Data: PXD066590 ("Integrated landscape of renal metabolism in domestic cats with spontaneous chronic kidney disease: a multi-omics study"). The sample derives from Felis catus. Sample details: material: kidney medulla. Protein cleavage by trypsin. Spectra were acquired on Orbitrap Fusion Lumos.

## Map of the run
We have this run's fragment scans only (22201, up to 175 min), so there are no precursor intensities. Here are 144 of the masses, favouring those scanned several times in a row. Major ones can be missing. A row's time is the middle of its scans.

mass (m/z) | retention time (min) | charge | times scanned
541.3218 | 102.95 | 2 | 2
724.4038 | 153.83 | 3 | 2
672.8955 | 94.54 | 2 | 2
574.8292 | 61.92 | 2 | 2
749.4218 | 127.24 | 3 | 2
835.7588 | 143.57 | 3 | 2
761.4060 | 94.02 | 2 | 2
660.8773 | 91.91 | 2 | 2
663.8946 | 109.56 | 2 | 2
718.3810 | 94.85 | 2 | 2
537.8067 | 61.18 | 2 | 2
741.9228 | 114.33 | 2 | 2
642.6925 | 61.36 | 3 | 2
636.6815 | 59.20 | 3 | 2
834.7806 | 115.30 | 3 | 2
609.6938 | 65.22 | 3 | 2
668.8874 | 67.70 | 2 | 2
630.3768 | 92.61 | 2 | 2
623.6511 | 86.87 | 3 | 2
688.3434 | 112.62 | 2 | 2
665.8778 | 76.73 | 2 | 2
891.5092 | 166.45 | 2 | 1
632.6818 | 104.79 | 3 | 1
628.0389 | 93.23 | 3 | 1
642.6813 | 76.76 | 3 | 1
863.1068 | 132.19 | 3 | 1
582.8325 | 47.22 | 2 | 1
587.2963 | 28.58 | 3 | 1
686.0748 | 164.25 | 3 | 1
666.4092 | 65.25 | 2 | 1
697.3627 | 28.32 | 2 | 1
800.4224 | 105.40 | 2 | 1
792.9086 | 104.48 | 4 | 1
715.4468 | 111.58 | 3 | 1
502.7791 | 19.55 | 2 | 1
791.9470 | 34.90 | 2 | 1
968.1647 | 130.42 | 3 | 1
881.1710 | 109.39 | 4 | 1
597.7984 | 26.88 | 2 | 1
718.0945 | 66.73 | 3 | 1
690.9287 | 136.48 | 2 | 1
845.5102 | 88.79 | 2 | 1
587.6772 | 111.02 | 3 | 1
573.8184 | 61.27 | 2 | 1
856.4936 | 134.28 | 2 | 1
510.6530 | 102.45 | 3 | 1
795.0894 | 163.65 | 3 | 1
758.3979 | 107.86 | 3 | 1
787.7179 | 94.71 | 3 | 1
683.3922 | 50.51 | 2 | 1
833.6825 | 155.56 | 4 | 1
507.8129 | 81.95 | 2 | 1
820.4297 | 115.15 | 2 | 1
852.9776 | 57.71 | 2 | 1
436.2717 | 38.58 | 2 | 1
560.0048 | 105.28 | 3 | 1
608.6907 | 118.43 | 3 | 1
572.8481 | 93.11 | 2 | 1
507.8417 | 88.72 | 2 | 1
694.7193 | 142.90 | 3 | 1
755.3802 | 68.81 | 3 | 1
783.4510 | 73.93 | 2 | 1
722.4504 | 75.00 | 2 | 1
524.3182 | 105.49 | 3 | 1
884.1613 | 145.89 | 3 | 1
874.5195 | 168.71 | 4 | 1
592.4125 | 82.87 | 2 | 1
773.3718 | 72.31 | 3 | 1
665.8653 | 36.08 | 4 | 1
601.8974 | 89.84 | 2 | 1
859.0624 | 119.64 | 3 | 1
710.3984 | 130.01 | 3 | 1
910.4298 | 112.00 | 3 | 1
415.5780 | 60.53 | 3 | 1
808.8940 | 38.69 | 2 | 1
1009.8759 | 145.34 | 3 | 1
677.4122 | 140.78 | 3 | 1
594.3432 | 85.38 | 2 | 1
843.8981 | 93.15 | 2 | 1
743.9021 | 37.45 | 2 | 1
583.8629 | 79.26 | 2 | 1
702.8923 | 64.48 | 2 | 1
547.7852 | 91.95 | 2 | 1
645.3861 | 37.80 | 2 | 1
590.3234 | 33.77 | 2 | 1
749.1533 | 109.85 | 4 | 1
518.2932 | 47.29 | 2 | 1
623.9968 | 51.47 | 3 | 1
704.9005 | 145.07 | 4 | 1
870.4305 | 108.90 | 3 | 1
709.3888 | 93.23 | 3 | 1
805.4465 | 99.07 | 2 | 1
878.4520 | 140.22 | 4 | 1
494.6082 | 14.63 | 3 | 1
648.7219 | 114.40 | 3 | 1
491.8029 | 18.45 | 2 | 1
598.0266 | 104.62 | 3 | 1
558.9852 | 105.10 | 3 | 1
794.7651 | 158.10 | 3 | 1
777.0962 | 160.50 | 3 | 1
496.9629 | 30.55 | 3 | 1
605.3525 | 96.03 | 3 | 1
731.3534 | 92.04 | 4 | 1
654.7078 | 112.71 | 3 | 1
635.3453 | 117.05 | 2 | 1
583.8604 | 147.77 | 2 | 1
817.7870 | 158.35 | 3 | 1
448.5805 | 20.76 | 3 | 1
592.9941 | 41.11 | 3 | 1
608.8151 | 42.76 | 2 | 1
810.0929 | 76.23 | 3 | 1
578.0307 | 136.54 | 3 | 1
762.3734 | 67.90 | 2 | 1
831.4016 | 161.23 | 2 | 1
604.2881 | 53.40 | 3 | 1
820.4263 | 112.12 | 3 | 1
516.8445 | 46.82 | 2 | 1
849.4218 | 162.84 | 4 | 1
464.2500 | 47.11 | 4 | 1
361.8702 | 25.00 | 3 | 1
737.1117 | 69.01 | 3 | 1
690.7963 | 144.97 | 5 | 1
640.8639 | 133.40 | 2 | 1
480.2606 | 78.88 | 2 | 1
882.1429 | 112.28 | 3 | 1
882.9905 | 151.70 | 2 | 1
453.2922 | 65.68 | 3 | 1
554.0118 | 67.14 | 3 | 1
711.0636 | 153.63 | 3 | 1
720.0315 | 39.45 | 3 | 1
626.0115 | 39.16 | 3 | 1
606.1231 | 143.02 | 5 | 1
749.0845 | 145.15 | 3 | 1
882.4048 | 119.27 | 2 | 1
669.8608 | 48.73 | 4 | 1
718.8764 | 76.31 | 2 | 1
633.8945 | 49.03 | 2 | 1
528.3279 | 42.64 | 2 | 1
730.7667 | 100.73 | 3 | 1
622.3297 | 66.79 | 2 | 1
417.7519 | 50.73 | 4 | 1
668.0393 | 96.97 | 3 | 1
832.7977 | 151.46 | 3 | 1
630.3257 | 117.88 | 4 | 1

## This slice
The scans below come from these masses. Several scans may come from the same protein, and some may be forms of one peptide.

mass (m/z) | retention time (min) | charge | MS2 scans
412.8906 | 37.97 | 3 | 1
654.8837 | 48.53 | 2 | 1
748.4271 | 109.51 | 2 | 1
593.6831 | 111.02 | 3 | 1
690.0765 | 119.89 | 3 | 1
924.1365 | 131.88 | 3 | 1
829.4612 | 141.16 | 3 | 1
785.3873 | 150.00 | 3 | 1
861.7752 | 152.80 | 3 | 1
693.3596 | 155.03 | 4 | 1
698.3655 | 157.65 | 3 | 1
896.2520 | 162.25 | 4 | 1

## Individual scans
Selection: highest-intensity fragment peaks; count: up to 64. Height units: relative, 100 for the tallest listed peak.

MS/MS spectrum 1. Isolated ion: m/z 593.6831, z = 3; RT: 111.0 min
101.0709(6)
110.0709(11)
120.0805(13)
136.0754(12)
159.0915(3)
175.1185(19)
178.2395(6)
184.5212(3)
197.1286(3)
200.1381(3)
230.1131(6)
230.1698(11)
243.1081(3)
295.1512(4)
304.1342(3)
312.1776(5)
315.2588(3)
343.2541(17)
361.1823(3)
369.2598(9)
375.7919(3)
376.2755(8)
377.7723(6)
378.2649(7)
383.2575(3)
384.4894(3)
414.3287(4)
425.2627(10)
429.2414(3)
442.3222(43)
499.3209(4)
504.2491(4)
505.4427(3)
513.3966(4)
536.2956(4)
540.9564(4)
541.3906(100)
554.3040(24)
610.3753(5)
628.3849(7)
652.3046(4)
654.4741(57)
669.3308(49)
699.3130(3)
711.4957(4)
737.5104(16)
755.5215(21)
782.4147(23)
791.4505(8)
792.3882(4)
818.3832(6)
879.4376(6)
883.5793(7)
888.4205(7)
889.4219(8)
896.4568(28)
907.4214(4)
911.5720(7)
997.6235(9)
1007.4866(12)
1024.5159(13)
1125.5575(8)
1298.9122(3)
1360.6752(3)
Fragment ions:
y1+ +R: 175.12
y2+ +H: 312.18
y3+ +L: 425.26
y4+ +E: 554.30
y5+ +D: 669.33
y6+ +I: 782.41
y7+ +N: 896.46
y8+ +Q: 1024.52
y9+ +T: 1125.56
b1+ +[+229.1629]-L: 343.25
b2+ +V: 442.32
b3+ +V: 541.39
b4+ +I: 654.47
b5+ +T: 755.52
b6+ +Q: 883.58
b7+ +N: 997.62
y2-NH3+: 295.15
y4-H2O+: 536.30
y5-NH3+: 652.30
y7-NH3+: 879.44
y8-NH3+: 1007.49
y8-NH3++: 504.25
b5-H2O+: 737.51
a1+: 315.26
a2+: 414.33
a3+: 513.40
int(TQ): 230.11
int(QN): 243.11
immonium Q: 101.07
immonium H: 110.07
intact tag: 230.17
Peptide candidates:
* [+229.1629]-LVVITQNIDELHR [0.99]

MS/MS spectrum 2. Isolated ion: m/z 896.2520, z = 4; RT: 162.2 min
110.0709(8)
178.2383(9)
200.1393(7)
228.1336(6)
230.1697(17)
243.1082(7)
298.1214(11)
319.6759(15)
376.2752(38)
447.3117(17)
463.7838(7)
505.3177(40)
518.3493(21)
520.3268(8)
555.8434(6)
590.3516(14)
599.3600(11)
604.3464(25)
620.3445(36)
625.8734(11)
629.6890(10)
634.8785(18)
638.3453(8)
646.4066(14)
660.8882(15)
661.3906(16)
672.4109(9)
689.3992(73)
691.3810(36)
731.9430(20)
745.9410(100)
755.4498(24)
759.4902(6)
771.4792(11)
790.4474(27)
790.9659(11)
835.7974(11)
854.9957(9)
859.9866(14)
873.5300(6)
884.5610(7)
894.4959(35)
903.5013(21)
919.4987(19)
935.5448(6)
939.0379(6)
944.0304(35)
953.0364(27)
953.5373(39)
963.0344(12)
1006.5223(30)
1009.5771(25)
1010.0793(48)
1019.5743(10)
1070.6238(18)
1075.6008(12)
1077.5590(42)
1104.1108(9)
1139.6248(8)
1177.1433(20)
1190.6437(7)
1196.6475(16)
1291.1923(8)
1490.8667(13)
Fragment ions:
y1+ +K[+229.1629]: 376.28
y2+ +A: 447.31
y3+ +A: 518.35
y4+ +Q: 646.41
y5+ +L: 759.49
y6+ +N: 873.53
b6++: 463.78
b7++ +L: 520.33
b8++ +A: 555.84
b9++ +S: 599.36
b10++ +A: 634.88
b12++ +LQ: 755.45
b13++ +A: 790.97
b14++ +Q: 855.00
b16++ +ES: 963.03
b17++ +L: 1019.57
b20++ +LSD: 1177.14
b22++ +VE: 1291.19
b9-H2O++: 590.35
b10-H2O++: 625.87
intact tag: 230.17
Peptide candidates:
* [+229.1629]-RQELVALASALQAQESLLSDVEQNLQAAK[+229.1629] [0.99]

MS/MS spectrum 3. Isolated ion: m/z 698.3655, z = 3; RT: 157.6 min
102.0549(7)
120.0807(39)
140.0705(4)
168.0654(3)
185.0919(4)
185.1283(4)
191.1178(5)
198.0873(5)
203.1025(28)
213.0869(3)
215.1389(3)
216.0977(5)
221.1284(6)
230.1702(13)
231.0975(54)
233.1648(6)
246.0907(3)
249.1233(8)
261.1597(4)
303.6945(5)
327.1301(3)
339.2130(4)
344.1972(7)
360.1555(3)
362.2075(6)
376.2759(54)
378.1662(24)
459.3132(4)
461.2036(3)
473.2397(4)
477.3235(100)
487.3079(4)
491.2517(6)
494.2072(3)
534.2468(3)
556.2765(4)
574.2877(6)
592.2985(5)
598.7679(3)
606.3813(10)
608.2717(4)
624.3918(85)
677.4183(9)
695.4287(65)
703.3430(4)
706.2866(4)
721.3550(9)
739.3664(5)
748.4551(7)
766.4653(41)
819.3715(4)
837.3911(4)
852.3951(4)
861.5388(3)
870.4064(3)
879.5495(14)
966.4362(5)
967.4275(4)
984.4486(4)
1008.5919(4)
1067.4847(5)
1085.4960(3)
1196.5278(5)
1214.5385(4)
Fragment ions:
y1+ +K[+229.1629]: 376.28
y2+ +T: 477.32
y3+ +F: 624.39
y4+ +A: 695.43
y5+ +A: 766.47
y6+ +L: 879.55
y7+ +E: 1008.59
b2+ +TE: 231.10
b3+ +F: 378.17
b4+ +L: 491.25
b5+ +T: 592.30
b6+ +F: 739.37
b7+ +M: 870.41
b8+ +N: 984.45
b9+ +T: 1085.50
b10+ +E: 1214.54
y2-H2O+: 459.31
y3-H2O+: 606.38
y3-H2O++: 303.69
y4-H2O+: 677.42
y4-H2O++: 339.21
y5-H2O+: 748.46
y6-H2O+: 861.54
b2-H2O+: 213.09
b3-H2O+: 360.16
b4-H2O+: 473.24
b5-H2O+: 574.29
b6-H2O+: 721.36
b7-H2O+: 852.40
b8-H2O+: 966.44
b8-NH3+: 967.43
b9-H2O+: 1067.48
b10-H2O+: 1196.53
a2+: 203.10
int(LA): 185.13
int(NT-H2O): 198.09
int(LT): 215.14
int(NT): 216.10
int(TF-CO): 221.13
int(FL-CO): 233.16
int(MN): 246.09
int(TF): 249.12
int(FL): 261.16
int(FLT-H2O): 344.20
int(FLT): 362.21
int(TFMN): 494.21
immonium E: 102.05
immonium F: 120.08
intact tag: 230.17
Peptide candidates:
* TEFLTFMNTELAAFTK[+229.1629] [0.99]

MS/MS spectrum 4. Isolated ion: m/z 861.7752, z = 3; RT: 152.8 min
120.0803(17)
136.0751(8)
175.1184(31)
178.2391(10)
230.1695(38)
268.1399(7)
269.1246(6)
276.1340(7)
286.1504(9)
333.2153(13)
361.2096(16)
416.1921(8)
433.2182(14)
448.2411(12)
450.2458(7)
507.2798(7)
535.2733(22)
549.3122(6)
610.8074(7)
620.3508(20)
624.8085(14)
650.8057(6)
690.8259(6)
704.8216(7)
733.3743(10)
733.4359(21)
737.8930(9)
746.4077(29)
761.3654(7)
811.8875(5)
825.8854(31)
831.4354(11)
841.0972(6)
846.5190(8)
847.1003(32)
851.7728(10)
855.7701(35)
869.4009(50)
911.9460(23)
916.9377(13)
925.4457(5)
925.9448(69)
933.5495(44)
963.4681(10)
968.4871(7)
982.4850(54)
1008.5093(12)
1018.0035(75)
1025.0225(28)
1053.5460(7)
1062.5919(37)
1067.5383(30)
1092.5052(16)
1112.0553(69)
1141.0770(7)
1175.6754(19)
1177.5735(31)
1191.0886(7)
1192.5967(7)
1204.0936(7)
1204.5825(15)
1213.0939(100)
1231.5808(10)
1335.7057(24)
Fragment ions:
y1+ +R: 175.12
y3+ +FQ: 450.25
y4+ +V: 549.31
y5+ +A: 620.35
y6+ +I: 733.44
y7+ +L: 846.52
y8+ +S: 933.55
y9+ +E: 1062.59
y10+ +I: 1175.68
y11+ +C[+57.0215]: 1335.71
y12++ +R: 746.41
y17++: 1025.02
y19++ +SS: 1112.06
b1+ +[+229.1629]-M: 361.21
b2+ +S: 448.24
b3+ +S: 535.27
b5+ +PT: 733.37
b7+ +ET: 963.47
b8+ +E: 1092.51
b9++ +R: 624.81
b10++ +C[+57.0215]: 704.82
b11++ +I: 761.37
b12++ +E: 825.89
b13++ +S: 869.40
b14++ +L: 925.94
b15++ +I: 982.49
b16++ +A: 1018.00
b17++ +V: 1067.54
b18++ +F: 1141.08
y2-NH3+: 286.15
y3-NH3+: 433.22
y12-NH3++: 737.89
b9-NH3+: 1231.58
b14-H2O++: 916.94
a1+: 333.22
a3+: 507.28
p-H2O+++: 855.77
int(FQ): 276.13
immonium F: 120.08
intact tag: 230.17
Peptide candidates:
* [+229.1629]-MSSPTETERC[+57.0215]IESLIAVFQR [0.99]

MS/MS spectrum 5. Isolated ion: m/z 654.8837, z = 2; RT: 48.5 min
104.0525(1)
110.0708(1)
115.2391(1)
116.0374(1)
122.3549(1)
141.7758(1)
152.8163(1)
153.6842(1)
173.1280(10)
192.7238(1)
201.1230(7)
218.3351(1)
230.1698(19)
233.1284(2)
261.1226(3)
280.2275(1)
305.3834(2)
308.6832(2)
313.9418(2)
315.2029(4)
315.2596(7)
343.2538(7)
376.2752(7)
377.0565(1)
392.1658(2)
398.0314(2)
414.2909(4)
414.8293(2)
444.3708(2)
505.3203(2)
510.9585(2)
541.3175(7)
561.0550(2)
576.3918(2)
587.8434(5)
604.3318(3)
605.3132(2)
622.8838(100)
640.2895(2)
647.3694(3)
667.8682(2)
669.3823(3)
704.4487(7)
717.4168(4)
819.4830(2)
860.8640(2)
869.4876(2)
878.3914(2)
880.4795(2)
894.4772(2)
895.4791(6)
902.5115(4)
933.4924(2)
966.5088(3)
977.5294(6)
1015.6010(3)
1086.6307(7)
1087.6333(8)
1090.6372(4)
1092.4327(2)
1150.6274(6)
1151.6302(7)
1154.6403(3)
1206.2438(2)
Fragment ions:
y1+ +K[+229.1629]: 376.28
y3+ +SL: 576.39
y4+ +Q: 704.45
y5+ +D: 819.48
y6+ +M[+15.9949]: 966.51
b1+ +[+229.1629]-L: 343.25
b3+ +M[+15.9949]D: 605.31
b6+ +QSL: 933.49
y6-CH4SO+: 902.51
b3-CH4SO+: 541.32
b6-CH4SO+: 869.49
a1+: 315.26
p-CH4SO++: 622.88
immonium M: 104.05
intact tag: 230.17
Peptide candidates:
* [+229.1629]-LM[+15.9949]DQSLK[+229.1629] [0.90]

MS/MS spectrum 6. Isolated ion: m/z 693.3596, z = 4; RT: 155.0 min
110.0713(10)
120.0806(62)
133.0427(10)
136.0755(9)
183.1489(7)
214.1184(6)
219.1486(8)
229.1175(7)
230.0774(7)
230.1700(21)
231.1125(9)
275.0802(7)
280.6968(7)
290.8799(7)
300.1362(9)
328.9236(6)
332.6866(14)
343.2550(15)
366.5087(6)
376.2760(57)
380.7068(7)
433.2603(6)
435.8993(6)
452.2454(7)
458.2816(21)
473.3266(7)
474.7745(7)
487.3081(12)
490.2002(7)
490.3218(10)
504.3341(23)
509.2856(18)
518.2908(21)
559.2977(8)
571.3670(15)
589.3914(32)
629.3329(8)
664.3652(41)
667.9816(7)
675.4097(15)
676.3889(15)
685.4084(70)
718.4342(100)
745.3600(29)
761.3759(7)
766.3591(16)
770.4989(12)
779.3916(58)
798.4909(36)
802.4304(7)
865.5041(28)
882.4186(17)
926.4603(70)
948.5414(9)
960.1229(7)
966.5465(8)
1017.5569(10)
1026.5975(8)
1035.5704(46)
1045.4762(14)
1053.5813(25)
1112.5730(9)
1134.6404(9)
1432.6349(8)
Fragment ions:
y5+: 559.30
y7+ +GE: 745.36
y8+ +H: 882.42
y9+ +Y: 1045.48
y12+ +NC[+57.0215]L: 1432.63
y13++ +V: 766.36
b1+ +[+229.1629]-L: 343.26
b2+ +D: 458.28
b3+ +I: 571.37
b4+ +N: 685.41
b5+ +L: 798.49
b7+ +LD: 1026.60
a5+: 770.50
immonium H: 110.07
immonium C(cam): 133.04
immonium Y: 136.08
intact tag: 230.17
Peptide candidates:
* [+229.1629]-LDINLLDNVVNC[+57.0215]LYHGEGAQQR [0.99]

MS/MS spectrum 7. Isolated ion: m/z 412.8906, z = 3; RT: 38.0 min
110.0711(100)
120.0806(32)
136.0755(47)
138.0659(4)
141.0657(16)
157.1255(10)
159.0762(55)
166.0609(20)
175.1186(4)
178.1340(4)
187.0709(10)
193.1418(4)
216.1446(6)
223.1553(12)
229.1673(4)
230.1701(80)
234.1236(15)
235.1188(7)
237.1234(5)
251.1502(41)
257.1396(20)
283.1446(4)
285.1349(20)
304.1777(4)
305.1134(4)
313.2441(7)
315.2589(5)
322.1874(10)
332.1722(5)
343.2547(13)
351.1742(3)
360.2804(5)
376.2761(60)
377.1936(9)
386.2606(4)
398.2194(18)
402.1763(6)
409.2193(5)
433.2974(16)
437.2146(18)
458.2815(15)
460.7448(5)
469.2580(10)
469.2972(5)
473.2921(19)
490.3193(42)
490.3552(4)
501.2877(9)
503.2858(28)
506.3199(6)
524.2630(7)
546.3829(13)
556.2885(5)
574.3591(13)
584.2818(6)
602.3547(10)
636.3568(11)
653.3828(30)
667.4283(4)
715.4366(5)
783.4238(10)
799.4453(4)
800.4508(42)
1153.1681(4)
Fragment ions:
y1+ +K[+229.1629]: 376.28
y2+ +N: 490.32
y3+ +Y: 653.38
y4+ +F: 800.45
y5++ +H: 469.26
b2+ +DA: 187.07
b4+ +IH: 437.21
b5+ +F: 584.28
y2-NH3+: 473.29
y3-NH3+: 636.36
y4-NH3+: 783.42
y5-NH3++: 460.74
a2+: 159.08
a4+: 409.22
a5+: 556.29
int(IH-CO): 223.16
int(IH): 251.15
int(HF-CO): 257.14
int(HF): 285.13
int(AIH): 322.19
int(IHF): 398.22
immonium H: 110.07
immonium F: 120.08
immonium Y: 136.08
intact tag: 230.17
Peptide candidates:
* DAIHFYNK[+229.1629] [0.99]

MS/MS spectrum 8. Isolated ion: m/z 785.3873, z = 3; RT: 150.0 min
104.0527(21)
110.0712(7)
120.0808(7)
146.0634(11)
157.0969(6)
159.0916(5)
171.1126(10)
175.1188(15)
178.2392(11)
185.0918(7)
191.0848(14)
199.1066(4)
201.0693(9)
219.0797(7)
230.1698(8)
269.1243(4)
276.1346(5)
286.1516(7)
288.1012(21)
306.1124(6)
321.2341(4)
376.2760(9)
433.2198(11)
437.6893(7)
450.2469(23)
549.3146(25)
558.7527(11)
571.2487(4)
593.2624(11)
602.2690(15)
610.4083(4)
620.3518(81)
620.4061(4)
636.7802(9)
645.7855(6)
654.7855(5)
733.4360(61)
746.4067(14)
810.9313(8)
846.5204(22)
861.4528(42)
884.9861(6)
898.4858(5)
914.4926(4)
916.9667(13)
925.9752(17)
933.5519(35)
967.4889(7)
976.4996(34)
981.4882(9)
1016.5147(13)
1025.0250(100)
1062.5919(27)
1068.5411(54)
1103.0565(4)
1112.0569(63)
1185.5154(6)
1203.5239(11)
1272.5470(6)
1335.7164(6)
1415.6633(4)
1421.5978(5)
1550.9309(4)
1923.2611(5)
Relative to scan 4, the neutral mass is about 229.16 Da lighter. The peaks in common include that scan's y6+, y7+, y8+, y9+, y11+, y12++, y17++ and y19++. Shifted by that mass: that scan's b2+ to 219.08, b3+ to 306.11.
Fragment ions:
y1+ +R: 175.12
y3+ +FQ: 450.25
y4+ +V: 549.31
y5+ +A: 620.35
y6+ +I: 733.44
y7+ +L: 846.52
y8+ +S: 933.55
y9+ +E: 1062.59
y11+ +C[+57.0215]I: 1335.72
y12++ +R: 746.41
y13++ +E: 810.93
y14++ +T: 861.45
y15++ +E: 925.98
y16++ +T: 976.50
y17++ +P: 1025.03
y18++ +S: 1068.54
y19++ +S: 1112.06
b2+ +MS: 219.08
b3+ +S: 306.11
b12+: 1421.60
y2-NH3+: 286.15
y3-NH3+: 433.22
y15-H2O++: 916.97
y16-H2O++: 967.49
y17-NH3++: 1016.51
y19-H2O++: 1103.06
b2-H2O+: 201.07
b3-H2O+: 288.10
a2+: 191.08
int(SP-CO): 157.10
int(AV): 171.11
int(SP): 185.09
int(PT): 199.11
int(FQ): 276.13
immonium M: 104.05
immonium F: 120.08
Peptide candidates:
* MSSPTETERC[+57.0215]IESLIAVFQR [0.99]

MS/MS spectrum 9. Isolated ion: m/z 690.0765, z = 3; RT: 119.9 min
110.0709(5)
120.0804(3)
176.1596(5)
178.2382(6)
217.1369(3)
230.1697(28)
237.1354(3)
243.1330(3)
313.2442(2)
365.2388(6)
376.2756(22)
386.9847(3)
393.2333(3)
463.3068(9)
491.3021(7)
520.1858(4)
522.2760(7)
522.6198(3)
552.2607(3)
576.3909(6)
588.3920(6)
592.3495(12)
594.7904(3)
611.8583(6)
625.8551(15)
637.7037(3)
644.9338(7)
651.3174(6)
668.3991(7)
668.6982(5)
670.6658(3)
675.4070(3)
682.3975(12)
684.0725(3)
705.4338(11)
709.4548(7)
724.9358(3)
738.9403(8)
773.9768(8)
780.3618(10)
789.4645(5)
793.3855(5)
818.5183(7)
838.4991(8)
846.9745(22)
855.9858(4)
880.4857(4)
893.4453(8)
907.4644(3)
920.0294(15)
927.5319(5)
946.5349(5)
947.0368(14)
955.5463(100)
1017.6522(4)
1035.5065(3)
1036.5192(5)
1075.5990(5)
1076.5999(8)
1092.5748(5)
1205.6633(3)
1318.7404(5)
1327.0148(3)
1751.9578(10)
Fragment ions:
y1+ +K[+229.1629]: 376.28
y2+ +D: 491.30
y3+ +T: 592.35
y4+ +L: 705.43
y5+ +I: 818.52
y6++ +K[+229.1629]: 588.39
y7++ +I: 644.93
y8++ +E: 709.45
y9++ +E: 773.98
y10++ +E: 838.50
b1+ +[+229.1629]-Y: 393.23
b2+ +E: 522.28
b3+ +E: 651.32
b4+ +E: 780.36
b5+ +I: 893.45
b6++ +K[+229.1629]: 625.86
b7++ +I: 682.40
b8++ +L: 738.94
b9++ +T: 789.46
b10++ +D: 846.97
a1+: 365.24
p-H2O+++: 684.07
intact tag: 230.17
Peptide candidates:
* [+229.1629]-YEEEIK[+229.1629]ILTDK[+229.1629] [0.99]

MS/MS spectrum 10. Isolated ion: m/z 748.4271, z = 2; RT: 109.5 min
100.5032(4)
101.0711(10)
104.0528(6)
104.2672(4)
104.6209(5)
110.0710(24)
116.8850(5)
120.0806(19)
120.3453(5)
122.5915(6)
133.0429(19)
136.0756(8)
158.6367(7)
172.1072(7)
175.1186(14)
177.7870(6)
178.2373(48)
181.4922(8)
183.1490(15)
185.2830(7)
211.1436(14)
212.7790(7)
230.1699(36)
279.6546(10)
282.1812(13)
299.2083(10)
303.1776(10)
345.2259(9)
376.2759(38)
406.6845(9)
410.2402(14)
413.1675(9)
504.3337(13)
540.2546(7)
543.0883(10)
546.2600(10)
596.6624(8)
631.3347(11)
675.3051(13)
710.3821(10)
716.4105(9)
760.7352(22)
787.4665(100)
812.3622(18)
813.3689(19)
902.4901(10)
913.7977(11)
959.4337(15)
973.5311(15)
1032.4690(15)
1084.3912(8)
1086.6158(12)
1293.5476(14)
Fragment ions:
y1+ +K[+229.1629]: 376.28
y2+ +Q: 504.33
y4+ +PW: 787.47
y5+ +D: 902.49
y6+ +A: 973.53
y7+ +L: 1086.62
b2+ +PL: 211.14
b3+ +A: 282.18
b4+ +Q: 410.24
a2+: 183.15
immonium Q: 101.07
intact tag: 230.17
Peptide candidates:
* PLAQLADPWQK[+229.1629] [0.99]

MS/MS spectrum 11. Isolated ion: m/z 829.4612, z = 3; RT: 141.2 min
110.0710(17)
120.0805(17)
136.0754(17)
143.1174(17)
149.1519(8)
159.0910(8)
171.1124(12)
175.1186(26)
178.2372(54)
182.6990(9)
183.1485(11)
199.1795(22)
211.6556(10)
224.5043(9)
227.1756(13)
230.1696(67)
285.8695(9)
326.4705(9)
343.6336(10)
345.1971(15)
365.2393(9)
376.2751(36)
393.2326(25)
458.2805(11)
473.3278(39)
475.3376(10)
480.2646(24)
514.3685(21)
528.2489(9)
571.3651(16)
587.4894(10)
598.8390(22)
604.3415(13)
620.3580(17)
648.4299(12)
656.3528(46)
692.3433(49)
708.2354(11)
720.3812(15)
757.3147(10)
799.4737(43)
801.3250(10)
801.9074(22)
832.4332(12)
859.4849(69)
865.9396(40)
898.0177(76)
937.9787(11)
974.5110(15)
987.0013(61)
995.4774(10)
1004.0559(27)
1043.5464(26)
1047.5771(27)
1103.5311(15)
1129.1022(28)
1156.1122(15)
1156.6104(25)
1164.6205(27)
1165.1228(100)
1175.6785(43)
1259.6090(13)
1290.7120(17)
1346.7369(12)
Fragment ions:
y1+ +R: 175.12
y4+ +LLL: 514.37
y9+: 1175.68
y10+ +D: 1290.71
y12++ +FK[+229.1629]: 898.02
y14++ +PD: 1004.06
y15++ +S: 1047.58
b1+ +[+229.1629]-Y: 393.23
b2+ +S: 480.26
b4+ +PD: 692.34
b6++ +FK[+229.1629]: 598.84
b7++ +D: 656.35
b8++ +Q: 720.38
b9++ +Y: 801.91
b10++ +Q: 865.94
b12++ +IE: 987.00
b13++ +L: 1043.55
a1+: 365.24
int(LL-CO): 199.18
int(LL): 227.18
int(DFK[+229.1629]): 620.36
int(PDFK[+229.1629]D): 832.43
immonium F: 120.08
immonium Y: 136.08
intact tag: 230.17
Peptide candidates:
* [+229.1629]-YSPDFK[+229.1629]DQYQIELLLR [0.99]

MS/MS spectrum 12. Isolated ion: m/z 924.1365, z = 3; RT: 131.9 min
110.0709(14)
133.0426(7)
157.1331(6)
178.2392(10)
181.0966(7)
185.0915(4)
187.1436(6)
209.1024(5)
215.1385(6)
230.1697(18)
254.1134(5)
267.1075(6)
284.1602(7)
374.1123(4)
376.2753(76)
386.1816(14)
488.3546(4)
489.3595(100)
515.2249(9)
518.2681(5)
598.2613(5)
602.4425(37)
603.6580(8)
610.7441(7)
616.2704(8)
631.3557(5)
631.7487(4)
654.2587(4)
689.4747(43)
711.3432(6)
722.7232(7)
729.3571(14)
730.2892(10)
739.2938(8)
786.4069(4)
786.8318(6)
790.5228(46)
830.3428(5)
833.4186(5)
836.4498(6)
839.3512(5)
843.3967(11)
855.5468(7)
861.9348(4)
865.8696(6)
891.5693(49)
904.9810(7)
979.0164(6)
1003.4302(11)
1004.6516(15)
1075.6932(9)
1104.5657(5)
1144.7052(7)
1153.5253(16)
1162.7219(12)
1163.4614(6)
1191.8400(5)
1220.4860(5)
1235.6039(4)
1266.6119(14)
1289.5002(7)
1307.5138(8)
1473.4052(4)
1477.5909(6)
Fragment ions:
y1+ +K[+229.1629]: 376.28
y2+ +L: 489.36
y3+ +I: 602.44
y4+ +S: 689.47
y5+ +T: 790.52
y6+ +T: 891.57
y7+ +L: 1004.65
y8+ +A: 1075.69
y9+ +S: 1162.72
b3+ +TFH: 386.18
b4+ +E: 515.22
b5+ +T: 616.27
b6+ +L: 729.36
b7+ +N: 843.40
b8+ +C[+57.0215]: 1003.43
b9+ +C[+57.0215]: 1163.46
b10+ +G: 1220.49
b10++: 610.74
b11+ +S: 1307.51
b11++: 654.26
y9-H2O+: 1144.71
b5-H2O+: 598.26
b6-H2O+: 711.34
b11-H2O+: 1289.50
b13-H2O+: 1477.59
b13-H2O++: 739.29
b15-H2O++: 839.35
int(TL-CO): 187.14
int(TL): 215.14
int(HE): 267.11
immonium H: 110.07
immonium C(cam): 133.04
intact tag: 230.17
Peptide candidates:
* TFHETLNC[+57.0215]C[+57.0215]GSSTLSALTTSILK[+229.1629] [0.99]

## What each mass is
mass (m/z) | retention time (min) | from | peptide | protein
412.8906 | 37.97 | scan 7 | DAIHFYNK[+229.1629] | STIP1
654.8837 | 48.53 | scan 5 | [+229.1629]-LM[+15.9949]DQSLK[+229.1629] | TPM3
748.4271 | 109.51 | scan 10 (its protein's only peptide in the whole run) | PLAQLADPWQK[+229.1629] | EIF1AX (rests on one peptide)
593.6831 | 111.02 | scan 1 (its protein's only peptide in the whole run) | [+229.1629]-LVVITQNIDELHR | SIRT5 (rests on one peptide)
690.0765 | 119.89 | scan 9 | [+229.1629]-YEEEIK[+229.1629]ILTDK[+229.1629] | TPM3
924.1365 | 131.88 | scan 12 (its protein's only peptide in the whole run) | TFHETLNC[+57.0215]C[+57.0215]GSSTLSALTTSILK[+229.1629] | CD81 (rests on one peptide)
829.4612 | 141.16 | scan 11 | [+229.1629]-YSPDFK[+229.1629]DQYQIELLLR | PPL
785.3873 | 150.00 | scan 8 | MSSPTETERC[+57.0215]IESLIAVFQR | S100A11
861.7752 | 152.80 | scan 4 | [+229.1629]-MSSPTETERC[+57.0215]IESLIAVFQR | S100A11
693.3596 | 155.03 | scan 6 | [+229.1629]-LDINLLDNVVNC[+57.0215]LYHGEGAQQR | XPO1
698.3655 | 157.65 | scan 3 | TEFLTFMNTELAAFTK[+229.1629] | S100A11
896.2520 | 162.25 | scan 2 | [+229.1629]-RQELVALASALQAQESLLSDVEQNLQAAK[+229.1629] | PPL

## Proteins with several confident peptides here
- Scans 2 and 11: 2 peptides of Periplakin (PPL, A0ABI7WGU8). These scans cover residues 346-361 and 651-679 of its 1753 residues.
- Scans 3, 4 and 8: 2 peptides of Protein S100 (S100A11, A0ABI7ZF55). These scans cover residues 4-23 and 37-52 of its 104 residues.
- Scans 5 and 9: 2 peptides of Tropomyosin 3 (TPM3, A0ABI7ZJ59). These scans cover residues 200-206 and 222-232 of its 285 residues.